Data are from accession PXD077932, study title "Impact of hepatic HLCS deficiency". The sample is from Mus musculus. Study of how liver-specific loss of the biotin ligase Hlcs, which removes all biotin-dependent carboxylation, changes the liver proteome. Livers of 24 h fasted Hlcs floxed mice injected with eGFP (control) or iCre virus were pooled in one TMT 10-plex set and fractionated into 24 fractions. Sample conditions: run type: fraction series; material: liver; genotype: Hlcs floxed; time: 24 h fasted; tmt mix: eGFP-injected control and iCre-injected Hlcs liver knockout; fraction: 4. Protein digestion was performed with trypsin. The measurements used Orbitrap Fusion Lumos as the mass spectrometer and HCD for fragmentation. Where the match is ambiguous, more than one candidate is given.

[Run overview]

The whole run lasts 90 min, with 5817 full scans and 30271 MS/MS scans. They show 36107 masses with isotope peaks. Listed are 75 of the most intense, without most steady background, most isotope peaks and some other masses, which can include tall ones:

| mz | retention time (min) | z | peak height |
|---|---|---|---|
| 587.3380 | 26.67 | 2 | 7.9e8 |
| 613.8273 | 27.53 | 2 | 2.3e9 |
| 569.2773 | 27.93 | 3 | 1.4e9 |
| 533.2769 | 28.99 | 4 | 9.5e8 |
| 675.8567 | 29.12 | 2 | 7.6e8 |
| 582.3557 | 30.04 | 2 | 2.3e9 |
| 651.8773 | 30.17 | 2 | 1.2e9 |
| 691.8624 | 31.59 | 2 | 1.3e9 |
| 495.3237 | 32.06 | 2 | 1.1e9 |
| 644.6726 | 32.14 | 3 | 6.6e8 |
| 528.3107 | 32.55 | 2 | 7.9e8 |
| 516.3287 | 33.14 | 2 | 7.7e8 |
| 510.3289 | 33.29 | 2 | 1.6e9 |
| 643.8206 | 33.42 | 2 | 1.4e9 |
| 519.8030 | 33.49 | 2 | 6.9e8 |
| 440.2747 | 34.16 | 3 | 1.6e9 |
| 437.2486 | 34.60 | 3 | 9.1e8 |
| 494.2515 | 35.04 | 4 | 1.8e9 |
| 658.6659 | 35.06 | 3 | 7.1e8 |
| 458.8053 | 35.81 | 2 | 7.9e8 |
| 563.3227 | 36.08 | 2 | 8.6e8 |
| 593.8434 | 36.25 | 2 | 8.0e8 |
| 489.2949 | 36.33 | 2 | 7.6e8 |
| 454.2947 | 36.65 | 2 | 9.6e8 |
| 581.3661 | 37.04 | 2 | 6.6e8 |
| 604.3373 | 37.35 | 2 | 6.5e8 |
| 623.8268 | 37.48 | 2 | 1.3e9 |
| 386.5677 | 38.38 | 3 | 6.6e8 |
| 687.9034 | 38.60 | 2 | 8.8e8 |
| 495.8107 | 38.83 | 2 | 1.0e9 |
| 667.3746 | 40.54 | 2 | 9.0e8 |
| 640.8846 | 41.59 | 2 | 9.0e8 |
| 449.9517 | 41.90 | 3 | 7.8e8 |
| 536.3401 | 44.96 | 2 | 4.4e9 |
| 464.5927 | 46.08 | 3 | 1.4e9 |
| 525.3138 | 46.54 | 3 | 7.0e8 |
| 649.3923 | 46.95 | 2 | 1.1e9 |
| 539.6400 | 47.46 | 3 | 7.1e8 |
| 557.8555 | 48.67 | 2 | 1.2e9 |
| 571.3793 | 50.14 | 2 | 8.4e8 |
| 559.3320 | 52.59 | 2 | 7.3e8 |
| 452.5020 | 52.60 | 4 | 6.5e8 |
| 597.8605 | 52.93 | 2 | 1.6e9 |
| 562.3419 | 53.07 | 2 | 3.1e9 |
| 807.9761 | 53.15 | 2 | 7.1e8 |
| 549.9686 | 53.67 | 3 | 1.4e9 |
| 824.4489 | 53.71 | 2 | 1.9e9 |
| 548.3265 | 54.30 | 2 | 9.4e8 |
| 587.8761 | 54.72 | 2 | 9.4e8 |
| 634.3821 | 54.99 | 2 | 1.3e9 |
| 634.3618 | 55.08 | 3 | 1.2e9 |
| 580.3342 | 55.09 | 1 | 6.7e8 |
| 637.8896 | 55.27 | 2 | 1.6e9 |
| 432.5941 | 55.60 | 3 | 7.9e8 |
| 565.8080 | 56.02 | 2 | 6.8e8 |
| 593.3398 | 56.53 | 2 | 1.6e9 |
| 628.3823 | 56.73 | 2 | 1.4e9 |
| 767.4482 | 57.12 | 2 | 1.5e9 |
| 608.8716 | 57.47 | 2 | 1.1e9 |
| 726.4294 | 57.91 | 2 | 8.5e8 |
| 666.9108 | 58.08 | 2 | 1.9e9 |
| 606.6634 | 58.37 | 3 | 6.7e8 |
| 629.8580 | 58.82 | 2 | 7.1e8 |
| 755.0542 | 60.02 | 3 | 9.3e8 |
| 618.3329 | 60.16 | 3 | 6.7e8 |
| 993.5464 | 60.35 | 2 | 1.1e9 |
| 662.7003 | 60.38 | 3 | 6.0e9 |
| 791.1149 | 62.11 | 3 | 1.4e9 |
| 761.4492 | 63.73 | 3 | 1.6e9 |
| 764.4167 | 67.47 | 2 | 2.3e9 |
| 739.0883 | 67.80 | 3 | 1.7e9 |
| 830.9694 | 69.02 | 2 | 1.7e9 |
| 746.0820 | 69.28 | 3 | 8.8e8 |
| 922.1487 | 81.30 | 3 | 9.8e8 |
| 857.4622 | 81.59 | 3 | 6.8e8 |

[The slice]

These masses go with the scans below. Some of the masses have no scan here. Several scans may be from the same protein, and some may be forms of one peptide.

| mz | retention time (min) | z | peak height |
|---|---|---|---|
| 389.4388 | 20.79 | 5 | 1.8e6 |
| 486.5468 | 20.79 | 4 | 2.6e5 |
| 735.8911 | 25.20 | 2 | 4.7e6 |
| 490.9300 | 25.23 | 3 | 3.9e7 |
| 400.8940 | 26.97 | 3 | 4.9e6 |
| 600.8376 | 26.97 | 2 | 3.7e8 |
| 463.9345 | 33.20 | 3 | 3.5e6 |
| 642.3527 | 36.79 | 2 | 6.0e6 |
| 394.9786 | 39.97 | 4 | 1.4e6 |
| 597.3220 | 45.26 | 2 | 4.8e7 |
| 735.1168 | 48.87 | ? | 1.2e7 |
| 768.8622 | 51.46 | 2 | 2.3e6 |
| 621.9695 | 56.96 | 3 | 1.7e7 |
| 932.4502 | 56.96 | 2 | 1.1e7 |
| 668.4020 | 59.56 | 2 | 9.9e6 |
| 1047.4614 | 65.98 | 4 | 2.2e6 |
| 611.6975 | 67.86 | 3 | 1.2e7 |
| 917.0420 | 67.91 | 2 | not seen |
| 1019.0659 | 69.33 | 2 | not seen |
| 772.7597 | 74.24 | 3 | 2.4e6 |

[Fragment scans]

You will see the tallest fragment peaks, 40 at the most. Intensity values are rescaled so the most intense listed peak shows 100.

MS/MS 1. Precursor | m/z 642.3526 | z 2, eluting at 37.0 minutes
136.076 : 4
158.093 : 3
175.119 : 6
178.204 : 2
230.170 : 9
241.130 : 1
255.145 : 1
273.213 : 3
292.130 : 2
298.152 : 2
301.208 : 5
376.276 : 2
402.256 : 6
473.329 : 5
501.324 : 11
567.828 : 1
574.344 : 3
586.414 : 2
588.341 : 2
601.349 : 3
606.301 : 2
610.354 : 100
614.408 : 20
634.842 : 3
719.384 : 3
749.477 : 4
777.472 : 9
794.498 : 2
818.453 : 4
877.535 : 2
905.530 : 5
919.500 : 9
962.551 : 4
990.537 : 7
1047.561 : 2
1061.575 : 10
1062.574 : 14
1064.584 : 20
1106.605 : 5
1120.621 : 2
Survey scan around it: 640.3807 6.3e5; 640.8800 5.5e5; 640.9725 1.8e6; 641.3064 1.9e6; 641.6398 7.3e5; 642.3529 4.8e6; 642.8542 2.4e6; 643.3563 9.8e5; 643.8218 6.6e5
Identified fragments: 136.08 imm Y; 158.09 y1-NH3; 175.12 y1; 230.17 cleaved tag; 273.21 a1; 301.21 b1; 402.26 b2; 473.33 a3; 501.32 b3; 586.41 a4; 606.30 y5-CH4SO; 610.35 parent-CH4SO++; 614.41 b4; 719.38 y6-CH4SO; 749.48 a5; 777.47 b5; 818.45 y7-CH4SO; 877.54 a6; 905.53 b6; 919.50 y8-CH4SO; 962.55 b7
Likeliest peptide: [+229.1629]-ATVLYQGM[+15.9949]R
Match confidence: 0.99

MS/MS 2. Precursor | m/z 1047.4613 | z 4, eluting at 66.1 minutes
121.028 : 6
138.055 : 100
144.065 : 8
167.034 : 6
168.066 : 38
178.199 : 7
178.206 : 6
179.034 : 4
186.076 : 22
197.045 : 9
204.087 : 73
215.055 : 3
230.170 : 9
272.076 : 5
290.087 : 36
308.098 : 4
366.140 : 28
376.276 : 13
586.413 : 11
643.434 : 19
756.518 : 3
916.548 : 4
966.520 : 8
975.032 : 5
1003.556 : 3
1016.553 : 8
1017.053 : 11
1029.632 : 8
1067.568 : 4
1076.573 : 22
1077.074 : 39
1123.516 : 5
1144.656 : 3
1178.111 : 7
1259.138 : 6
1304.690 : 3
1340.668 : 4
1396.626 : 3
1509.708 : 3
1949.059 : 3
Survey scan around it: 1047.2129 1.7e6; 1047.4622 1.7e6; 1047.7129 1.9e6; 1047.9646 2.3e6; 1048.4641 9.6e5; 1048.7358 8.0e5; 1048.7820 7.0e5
Identified fragments: 138.06 oxonium HexNAc fragment; 144.07 oxonium HexNAc fragment; 168.07 oxonium HexNAc-2H2O; 186.08 oxonium HexNAc-H2O; 204.09 oxonium HexNAc; 230.17 cleaved tag; 290.09 oxonium NeuGc-H2O; 308.10 oxonium NeuGc; 366.14 oxonium HexHexNAc; 376.28 y1; 586.41 y3; 643.43 y4; 756.52 y5; 916.55 y6; 975.03 Y0++; 1029.63 y7; 1076.57 Y1++; 1077.07 Y1++ isotope; 1144.66 y8; 1178.11 Y2++; 1259.14 Y3++; 1304.69 y9; 1949.06 Y0
Likeliest peptide: [+229.1629]-N[+2236.7623]STLC[+57.0215]DLC[+57.0215]IGPLK[+229.1629] with an M+1 precursor
Match confidence: 0.90

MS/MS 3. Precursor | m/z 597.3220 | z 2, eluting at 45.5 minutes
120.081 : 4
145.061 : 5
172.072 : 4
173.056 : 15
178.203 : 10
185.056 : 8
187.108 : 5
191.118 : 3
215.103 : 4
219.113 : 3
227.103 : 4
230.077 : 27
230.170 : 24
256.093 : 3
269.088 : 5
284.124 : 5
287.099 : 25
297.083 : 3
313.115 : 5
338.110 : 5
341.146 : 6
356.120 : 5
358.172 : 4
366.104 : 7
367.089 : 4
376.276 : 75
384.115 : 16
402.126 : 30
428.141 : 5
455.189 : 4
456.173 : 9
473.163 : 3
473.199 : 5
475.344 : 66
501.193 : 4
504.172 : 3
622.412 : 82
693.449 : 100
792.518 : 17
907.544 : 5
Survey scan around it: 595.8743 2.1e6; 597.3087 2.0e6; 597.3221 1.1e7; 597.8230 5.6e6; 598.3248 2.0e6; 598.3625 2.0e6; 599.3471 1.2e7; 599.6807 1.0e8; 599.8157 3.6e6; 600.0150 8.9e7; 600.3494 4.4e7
Identified fragments: 120.08 imm F; 145.06 a2; 172.07 GGG internal; 173.06 b2; 187.11 DV-CO internal; 191.12 AF-CO internal; 215.10 DV internal; 219.11 AF internal; 230.08 b3; 230.17 cleaved tag; 269.09 b4-H2O; 287.10 b4; 376.28 y1; 384.12 b5-H2O; 402.13 b5; 473.20 a6; 475.34 y2; 501.19 b6; 622.41 y3; 693.45 y4; 792.52 y5; 907.54 y6
Likeliest peptide: DGGGDVAFVK[+229.1629]
Match confidence: 0.99

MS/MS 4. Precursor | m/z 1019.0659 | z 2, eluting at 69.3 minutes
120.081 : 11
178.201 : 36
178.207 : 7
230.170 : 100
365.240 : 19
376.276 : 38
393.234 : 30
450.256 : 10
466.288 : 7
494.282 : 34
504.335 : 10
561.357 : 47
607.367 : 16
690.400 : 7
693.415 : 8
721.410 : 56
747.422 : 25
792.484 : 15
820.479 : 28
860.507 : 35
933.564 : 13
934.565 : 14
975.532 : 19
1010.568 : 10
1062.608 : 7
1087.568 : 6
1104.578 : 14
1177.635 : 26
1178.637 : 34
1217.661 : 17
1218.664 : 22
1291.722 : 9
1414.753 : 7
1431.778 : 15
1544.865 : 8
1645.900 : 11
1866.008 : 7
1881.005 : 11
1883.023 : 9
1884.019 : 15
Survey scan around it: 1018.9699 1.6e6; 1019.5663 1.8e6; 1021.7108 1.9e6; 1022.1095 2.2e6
Identified fragments: 230.17 cleaved tag; 365.24 a1; 376.28 y1; 393.23 b1; 466.29 a2; 494.28 b2; 504.34 y2; 561.36 y3; 607.37 b3; 690.40 y4; 693.42 a4; 721.41 b4; 747.42 y5; 792.48 a5; 820.48 b5; 860.51 y6; 933.56 b6; 934.57 b6 isotope; 975.53 y7; 1062.61 b7; 1104.58 y8; 1177.64 b8; 1178.64 b8 isotope; 1217.66 y9; 1218.66 y9 isotope
Likeliest peptide: [+229.1629]-YTLNVLEDLGEGQK[+229.1629]
Match confidence: 0.99

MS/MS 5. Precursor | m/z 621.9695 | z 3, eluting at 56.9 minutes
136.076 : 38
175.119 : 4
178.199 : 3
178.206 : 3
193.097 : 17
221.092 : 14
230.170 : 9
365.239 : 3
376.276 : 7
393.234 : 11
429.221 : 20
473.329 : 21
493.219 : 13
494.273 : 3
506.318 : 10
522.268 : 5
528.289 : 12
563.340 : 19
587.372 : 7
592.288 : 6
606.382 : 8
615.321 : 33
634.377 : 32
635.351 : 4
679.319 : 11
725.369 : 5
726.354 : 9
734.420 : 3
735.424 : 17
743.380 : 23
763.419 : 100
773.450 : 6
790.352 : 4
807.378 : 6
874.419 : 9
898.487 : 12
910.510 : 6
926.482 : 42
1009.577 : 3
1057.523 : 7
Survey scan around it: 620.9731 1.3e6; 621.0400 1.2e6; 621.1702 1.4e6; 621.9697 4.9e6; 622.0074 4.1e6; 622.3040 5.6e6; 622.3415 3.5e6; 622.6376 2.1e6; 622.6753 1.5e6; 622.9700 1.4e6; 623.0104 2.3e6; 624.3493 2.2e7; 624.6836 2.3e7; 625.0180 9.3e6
Identified fragments: 136.08 imm Y; 175.12 y1; 230.17 cleaved tag; 365.24 a1; 393.23 b1; 429.22 y4-CH4SO; 493.22 y4; 506.32 b2; 528.29 y5-CH4SO; 563.34 b3; 592.29 y5; 606.38 a4; 615.32 y6-CH4SO; 634.38 b4; 679.32 y6; 735.42 a5; 743.38 y7-CH4SO; 763.42 b5; 790.35 y7-NH3; 807.38 y7; 874.42 y8-CH4SO; 898.49 a6; 926.48 b6; 1057.52 b7
Likeliest peptide: [+229.1629]-YLGAEYMQSVGNM[+15.9949]R
Match confidence: 0.99

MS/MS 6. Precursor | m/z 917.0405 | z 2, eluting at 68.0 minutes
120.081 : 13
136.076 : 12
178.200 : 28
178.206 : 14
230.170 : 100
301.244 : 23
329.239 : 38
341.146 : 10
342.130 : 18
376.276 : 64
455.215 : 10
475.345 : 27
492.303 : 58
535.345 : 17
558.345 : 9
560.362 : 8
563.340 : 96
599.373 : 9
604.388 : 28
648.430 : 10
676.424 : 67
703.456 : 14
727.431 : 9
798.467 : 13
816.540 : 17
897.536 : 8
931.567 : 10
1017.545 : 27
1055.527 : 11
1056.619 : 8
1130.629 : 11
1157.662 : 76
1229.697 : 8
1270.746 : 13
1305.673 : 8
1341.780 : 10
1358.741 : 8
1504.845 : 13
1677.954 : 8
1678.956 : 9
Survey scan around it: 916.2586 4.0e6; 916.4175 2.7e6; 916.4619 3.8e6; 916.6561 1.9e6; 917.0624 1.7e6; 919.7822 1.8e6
Identified fragments: 136.08 imm Y; 230.17 cleaved tag; 301.24 a1; 329.24 b1; 342.13 PED internal; 376.28 y1; 455.22 LPED internal; 475.35 y2; 492.30 b2; 535.35 a3; 563.34 b3; 604.39 y3; 648.43 a4; 676.42 b4; 703.46 y4; 816.54 y5; 931.57 y6; 1017.55 b7; 1130.63 b8; 1157.66 y8; 1229.70 b9; 1270.75 y9; 1341.78 y10; 1358.74 b10; 1504.85 y11
Likeliest peptide: [+229.1629]-VYALPEDLVEVK[+229.1629]
Match confidence: 0.99

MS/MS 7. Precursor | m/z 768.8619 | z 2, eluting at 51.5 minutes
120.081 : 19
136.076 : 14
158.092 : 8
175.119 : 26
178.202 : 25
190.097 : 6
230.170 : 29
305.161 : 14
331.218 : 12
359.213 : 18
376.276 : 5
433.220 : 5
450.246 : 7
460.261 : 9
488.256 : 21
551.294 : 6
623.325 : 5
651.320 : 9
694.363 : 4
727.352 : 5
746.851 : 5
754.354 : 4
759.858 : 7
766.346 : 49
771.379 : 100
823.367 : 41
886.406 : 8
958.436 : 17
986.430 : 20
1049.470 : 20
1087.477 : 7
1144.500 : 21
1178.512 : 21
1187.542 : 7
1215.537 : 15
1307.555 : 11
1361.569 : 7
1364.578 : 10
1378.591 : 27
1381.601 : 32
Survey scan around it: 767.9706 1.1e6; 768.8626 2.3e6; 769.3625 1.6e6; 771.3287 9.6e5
Identified fragments: 120.08 imm F; 136.08 imm Y; 158.09 y1-NH3; 175.12 y1; 230.17 cleaved tag; 305.16 y2-NH3; 331.22 a1; 359.21 b1; 433.22 y4-NH3; 450.25 y4; 460.26 a2; 488.26 b2; 551.29 y5; 623.33 a3; 651.32 b3; 754.35 y7-NH3; 759.86 parent-H2O++; 766.35 b4; 771.38 y7; 823.37 b5; 886.41 y8; 958.44 a6; 986.43 b6; 1049.47 y9; 1087.48 b7; 1144.50 b8; 1178.51 y10; 1187.54 a9; 1215.54 b9
Likeliest peptide: [+229.1629]-EEYN[+0.9840]GYTGAFR
Match confidence: 0.99

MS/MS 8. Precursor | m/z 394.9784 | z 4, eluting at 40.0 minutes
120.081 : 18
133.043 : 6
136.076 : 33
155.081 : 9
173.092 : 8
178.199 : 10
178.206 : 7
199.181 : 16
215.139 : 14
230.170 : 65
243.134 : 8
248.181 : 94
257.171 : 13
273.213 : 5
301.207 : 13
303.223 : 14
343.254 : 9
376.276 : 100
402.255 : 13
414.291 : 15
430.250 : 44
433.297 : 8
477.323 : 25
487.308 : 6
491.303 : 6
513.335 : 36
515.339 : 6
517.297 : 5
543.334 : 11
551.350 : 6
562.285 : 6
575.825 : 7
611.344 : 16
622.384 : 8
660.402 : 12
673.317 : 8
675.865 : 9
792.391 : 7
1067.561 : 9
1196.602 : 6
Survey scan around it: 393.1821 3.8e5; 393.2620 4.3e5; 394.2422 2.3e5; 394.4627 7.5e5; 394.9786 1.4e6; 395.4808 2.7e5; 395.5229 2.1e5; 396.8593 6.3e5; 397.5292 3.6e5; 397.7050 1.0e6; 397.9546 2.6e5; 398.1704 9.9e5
Identified fragments: 120.08 imm F; 133.04 imm C(cam); 230.17 cleaved tag; 257.17 y2++; 343.25 b1; 376.28 y1; 513.34 y2; 660.40 y3
Likeliest peptide: [+229.1629]-LLEAC[+57.0215]TFHK[+229.1629]
Match confidence: 0.98

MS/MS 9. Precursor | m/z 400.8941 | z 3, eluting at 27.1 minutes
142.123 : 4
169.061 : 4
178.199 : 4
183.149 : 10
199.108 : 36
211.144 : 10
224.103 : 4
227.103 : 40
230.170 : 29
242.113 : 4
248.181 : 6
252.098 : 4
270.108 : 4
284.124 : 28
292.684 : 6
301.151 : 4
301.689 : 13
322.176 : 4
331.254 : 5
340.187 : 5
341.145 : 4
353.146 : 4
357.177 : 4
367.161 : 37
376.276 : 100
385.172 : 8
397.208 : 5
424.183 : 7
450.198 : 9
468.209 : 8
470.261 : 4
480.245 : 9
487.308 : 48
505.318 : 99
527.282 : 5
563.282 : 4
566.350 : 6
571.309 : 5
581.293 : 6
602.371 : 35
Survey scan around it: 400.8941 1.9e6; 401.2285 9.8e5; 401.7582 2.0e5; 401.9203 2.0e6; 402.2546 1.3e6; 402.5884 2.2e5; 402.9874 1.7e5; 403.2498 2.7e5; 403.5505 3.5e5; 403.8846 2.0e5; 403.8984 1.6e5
Identified fragments: 183.15 a2; 199.11 TP internal; 211.14 b2; 227.10 PE internal; 230.17 cleaved tag; 284.12 PEG internal; 292.68 y3-H2O++; 301.69 y3++; 322.18 b3-H2O; 340.19 b3; 357.18 GTTP internal; 376.28 y1; 385.17 PEGT internal; 397.21 b4; 480.25 b5-H2O; 487.31 y2-H2O; 505.32 y2; 581.29 b6-H2O; 602.37 y3
Likeliest peptide: LPEGTTPEK[+229.1629]
Match confidence: 0.99

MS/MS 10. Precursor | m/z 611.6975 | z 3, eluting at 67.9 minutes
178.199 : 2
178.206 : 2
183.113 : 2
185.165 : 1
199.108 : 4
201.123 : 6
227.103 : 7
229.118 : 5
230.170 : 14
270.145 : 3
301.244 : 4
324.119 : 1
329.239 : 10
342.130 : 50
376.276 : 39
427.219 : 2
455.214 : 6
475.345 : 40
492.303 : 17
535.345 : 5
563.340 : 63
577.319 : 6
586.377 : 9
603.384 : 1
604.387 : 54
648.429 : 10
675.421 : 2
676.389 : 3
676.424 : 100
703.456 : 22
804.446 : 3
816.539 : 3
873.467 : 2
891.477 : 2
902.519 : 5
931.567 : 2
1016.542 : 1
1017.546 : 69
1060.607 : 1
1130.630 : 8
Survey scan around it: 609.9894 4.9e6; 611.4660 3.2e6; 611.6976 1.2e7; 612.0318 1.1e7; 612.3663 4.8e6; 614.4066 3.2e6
Same neutral mass as scan 6, at another charge and at about the same time. The peaks in common include scan 6's b7, b8, y1, y2, y3, y4, y5 and y6.
Identified fragments: 199.11 PE-CO internal; 201.12 DL-CO internal; 227.10 PE internal; 229.12 DL internal; 230.17 cleaved tag; 301.24 a1; 324.12 PED-H2O internal; 329.24 b1; 342.13 PED internal; 376.28 y1; 455.21 LPED internal; 475.35 y2; 492.30 b2; 535.35 a3; 563.34 b3; 586.38 y3-H2O; 604.39 y3; 648.43 a4; 676.42 b4; 703.46 y4; 816.54 y5; 902.52 b6; 931.57 y6; 1017.55 b7; 1060.61 y7; 1130.63 b8
Likeliest peptide: [+229.1629]-VYALPEDLVEVK[+229.1629]
Match confidence: 0.99

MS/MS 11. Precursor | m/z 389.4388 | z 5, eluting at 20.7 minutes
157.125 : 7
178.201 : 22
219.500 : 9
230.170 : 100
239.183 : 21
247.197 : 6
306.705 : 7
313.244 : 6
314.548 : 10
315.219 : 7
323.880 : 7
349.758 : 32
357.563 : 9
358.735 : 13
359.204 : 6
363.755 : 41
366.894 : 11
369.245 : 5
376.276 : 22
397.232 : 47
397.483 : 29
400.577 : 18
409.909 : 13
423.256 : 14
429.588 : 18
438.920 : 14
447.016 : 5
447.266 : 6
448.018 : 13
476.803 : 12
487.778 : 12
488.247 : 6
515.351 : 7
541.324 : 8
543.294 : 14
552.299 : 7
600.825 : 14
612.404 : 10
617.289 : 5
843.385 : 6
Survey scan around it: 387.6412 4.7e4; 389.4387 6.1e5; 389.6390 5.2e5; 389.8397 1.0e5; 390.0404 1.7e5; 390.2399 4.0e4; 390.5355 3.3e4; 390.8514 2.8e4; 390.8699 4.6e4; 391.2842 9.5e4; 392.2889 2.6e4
Identified fragments: 230.17 cleaved tag; 306.71 y3-NH3++; 315.22 y3++; 323.88 b4+++; 358.74 y4++; 363.76 b2-NH3++; 366.89 b5+++; 376.28 y1; 409.91 b6+++; 423.26 y5++; 438.92 b7+++; 476.80 b4-NH3++; 487.78 y6++; 515.35 y2-NH3; 541.32 b5-NH3++; 543.29 y7-H2O++; 552.30 y7++; 600.83 y8++; 612.40 y3-NH3
Likeliest peptide: [+229.1629]-RK[+229.1629]PEEESPRK[+229.1629]
Match confidence: 0.99

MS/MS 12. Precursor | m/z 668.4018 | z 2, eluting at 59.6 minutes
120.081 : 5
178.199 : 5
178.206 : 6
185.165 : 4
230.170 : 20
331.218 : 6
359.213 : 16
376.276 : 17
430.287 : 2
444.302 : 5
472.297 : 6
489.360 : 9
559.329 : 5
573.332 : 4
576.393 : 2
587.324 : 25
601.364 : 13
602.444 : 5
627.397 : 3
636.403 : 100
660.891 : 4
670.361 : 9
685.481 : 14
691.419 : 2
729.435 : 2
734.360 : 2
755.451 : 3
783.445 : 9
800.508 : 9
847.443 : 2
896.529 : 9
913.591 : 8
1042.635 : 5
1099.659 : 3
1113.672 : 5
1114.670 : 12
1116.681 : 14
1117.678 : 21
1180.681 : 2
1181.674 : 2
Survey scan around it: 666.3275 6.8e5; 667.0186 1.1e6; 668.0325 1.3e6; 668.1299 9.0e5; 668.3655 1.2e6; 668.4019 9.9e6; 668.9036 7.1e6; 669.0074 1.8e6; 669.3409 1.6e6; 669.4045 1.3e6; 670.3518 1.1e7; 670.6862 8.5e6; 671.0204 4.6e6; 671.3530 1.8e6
Identified fragments: 230.17 cleaved tag; 331.22 a1; 359.21 b1; 376.28 y1; 444.30 a2; 472.30 b2; 489.36 y2; 559.33 a3; 587.32 b3; 602.44 y3; 636.40 parent-CH4SO++; 670.36 b4-CH4SO; 685.48 y4-CH4SO; 734.36 b4; 783.45 b5-CH4SO; 800.51 y5-CH4SO; 847.44 b5; 896.53 b6-CH4SO; 913.59 y6-CH4SO
Likeliest peptide: [+229.1629]-EIDM[+15.9949]LLK[+229.1629]
Match confidence: 0.99

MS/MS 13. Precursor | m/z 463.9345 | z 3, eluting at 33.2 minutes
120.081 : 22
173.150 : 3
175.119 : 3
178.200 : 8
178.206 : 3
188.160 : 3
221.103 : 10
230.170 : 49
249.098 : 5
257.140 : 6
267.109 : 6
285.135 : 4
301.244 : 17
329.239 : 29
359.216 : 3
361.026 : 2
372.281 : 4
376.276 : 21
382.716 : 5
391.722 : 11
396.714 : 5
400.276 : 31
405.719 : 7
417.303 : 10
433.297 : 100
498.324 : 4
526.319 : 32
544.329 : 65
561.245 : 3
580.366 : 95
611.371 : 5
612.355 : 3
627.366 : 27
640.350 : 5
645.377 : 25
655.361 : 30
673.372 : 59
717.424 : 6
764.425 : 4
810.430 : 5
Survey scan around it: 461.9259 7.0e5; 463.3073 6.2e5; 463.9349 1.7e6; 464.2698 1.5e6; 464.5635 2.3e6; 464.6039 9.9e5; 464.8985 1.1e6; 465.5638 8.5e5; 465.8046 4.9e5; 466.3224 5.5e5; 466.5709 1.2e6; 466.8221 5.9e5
Identified fragments: none
Likeliest peptide: no peptide assigned

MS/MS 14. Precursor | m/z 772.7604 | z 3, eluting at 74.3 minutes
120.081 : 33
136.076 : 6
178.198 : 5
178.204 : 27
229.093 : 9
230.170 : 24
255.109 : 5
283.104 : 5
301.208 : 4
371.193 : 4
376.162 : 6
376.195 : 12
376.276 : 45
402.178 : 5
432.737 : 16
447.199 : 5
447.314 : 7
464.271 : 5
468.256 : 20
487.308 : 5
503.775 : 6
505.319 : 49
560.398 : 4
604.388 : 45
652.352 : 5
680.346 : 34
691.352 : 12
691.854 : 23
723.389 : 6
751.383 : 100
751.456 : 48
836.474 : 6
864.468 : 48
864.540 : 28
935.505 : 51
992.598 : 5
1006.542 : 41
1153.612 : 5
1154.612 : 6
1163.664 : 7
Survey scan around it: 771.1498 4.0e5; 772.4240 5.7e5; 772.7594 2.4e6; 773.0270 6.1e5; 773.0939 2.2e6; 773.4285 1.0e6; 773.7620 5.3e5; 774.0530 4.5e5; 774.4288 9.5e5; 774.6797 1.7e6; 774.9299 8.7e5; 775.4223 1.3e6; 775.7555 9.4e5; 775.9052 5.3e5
Identified fragments: 120.08 imm F; 136.08 imm Y; 229.09 GNG internal; 230.17 cleaved tag; 301.21 b1; 376.16 FGNG internal; 376.28 y1; 464.27 b2; 487.31 y2-H2O; 505.32 y2; 604.39 y3; 652.35 a4; 680.35 b4; 723.39 a5; 751.38 b5; 751.46 y4; 836.47 a6; 864.47 b6; 864.54 y5; 935.51 b7; 992.60 y7; 1006.54 b8; 1153.61 b9; 1154.61 b9 isotope; 1163.66 y9
Likeliest peptide: [+229.1629]-AYSEALAAFGNGALFVEK[+229.1629]
Match confidence: 0.99

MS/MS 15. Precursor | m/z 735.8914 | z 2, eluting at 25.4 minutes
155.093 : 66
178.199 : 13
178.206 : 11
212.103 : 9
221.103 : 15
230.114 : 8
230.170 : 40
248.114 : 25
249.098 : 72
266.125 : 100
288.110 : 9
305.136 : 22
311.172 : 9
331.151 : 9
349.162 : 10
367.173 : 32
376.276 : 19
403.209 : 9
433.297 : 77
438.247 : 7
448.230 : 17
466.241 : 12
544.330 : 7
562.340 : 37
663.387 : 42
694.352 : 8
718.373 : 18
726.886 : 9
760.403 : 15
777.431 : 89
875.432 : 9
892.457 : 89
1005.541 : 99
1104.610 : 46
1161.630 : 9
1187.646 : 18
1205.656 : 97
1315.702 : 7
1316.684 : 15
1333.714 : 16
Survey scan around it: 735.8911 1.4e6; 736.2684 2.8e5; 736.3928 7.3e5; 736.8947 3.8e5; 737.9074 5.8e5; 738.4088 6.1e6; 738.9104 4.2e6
Identified fragments: 212.10 QT-H2O internal; 230.11 QT internal; 230.17 cleaved tag; 248.11 b2-H2O; 249.10 b2-NH3; 266.13 b2; 349.16 b3-H2O; 367.17 b3; 376.28 y1; 433.30 y2; 438.25 a4; 448.23 b4-H2O; 466.24 b4; 544.33 y3-H2O; 562.34 y3; 663.39 y4; 694.35 b6; 726.89 parent-H2O++; 760.40 y5-NH3; 777.43 y5; 875.43 y6-NH3; 892.46 y6; 1005.54 y7; 1104.61 y8; 1187.65 y9-H2O; 1205.66 y9; 1315.70 y10-H2O; 1316.68 y10-NH3; 1333.71 y10
Likeliest peptide: HQTVLDNTEGK[+229.1629]
Match confidence: 0.99

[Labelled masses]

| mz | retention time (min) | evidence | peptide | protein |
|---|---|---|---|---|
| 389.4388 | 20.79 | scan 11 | [+229.1629]-RK[+229.1629]PEEESPRK[+229.1629] | Nasp |
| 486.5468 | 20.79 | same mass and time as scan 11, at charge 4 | [+229.1629]-RK[+229.1629]PEEESPRK[+229.1629] | Nasp |
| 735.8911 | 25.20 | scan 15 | HQTVLDNTEGK[+229.1629] | Tf |
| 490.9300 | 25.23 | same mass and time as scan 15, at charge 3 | HQTVLDNTEGK[+229.1629] | Tf |
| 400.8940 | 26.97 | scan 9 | LPEGTTPEK[+229.1629] | Tf |
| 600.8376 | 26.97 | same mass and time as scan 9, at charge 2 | LPEGTTPEK[+229.1629] | Tf |
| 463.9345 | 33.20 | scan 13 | unassigned | - |
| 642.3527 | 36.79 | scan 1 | [+229.1629]-ATVLYQGM[+15.9949]R | Apoh |
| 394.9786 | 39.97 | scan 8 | [+229.1629]-LLEAC[+57.0215]TFHK[+229.1629] | Tf |
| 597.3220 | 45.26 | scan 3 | DGGGDVAFVK[+229.1629] | Tf |
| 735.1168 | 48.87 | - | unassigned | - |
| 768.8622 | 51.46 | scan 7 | [+229.1629]-EEYN[+0.9840]GYTGAFR | Tf |
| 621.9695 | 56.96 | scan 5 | [+229.1629]-YLGAEYMQSVGNM[+15.9949]R | Tf |
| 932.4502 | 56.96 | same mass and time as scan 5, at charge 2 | [+229.1629]-YLGAEYMQSVGNM[+15.9949]R | Tf |
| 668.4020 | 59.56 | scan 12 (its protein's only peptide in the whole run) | [+229.1629]-EIDM[+15.9949]LLK[+229.1629] | Pdcd4 (rests on one peptide) |
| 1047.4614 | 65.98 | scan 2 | [+229.1629]-N[+2236.7623]STLC[+57.0215]DLC[+57.0215]IGPLK[+229.1629] with an M+1 precursor | Tf |
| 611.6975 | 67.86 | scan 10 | [+229.1629]-VYALPEDLVEVK[+229.1629] | Pls3 |
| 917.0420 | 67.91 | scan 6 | [+229.1629]-VYALPEDLVEVK[+229.1629] | Pls3 |
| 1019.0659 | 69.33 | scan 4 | [+229.1629]-YTLNVLEDLGEGQK[+229.1629] | Pls3 |
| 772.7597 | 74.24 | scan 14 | [+229.1629]-AYSEALAAFGNGALFVEK[+229.1629] | Pc |

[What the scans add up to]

- Scans 2, 3, 5, 7, 8, 9 and 15: 7 peptides of Serotransferrin (Tf, Q921I1). These scans cover residues 216-225, 513-525, 532-542, 555-565, 659-681 and 688-696 of its 697 residues.
- Scans 4, 6 and 10: 2 peptides of Plastin-3 (Pls3, Q99K51). These scans cover residues 505-518 and 600-611 of its 630 residues.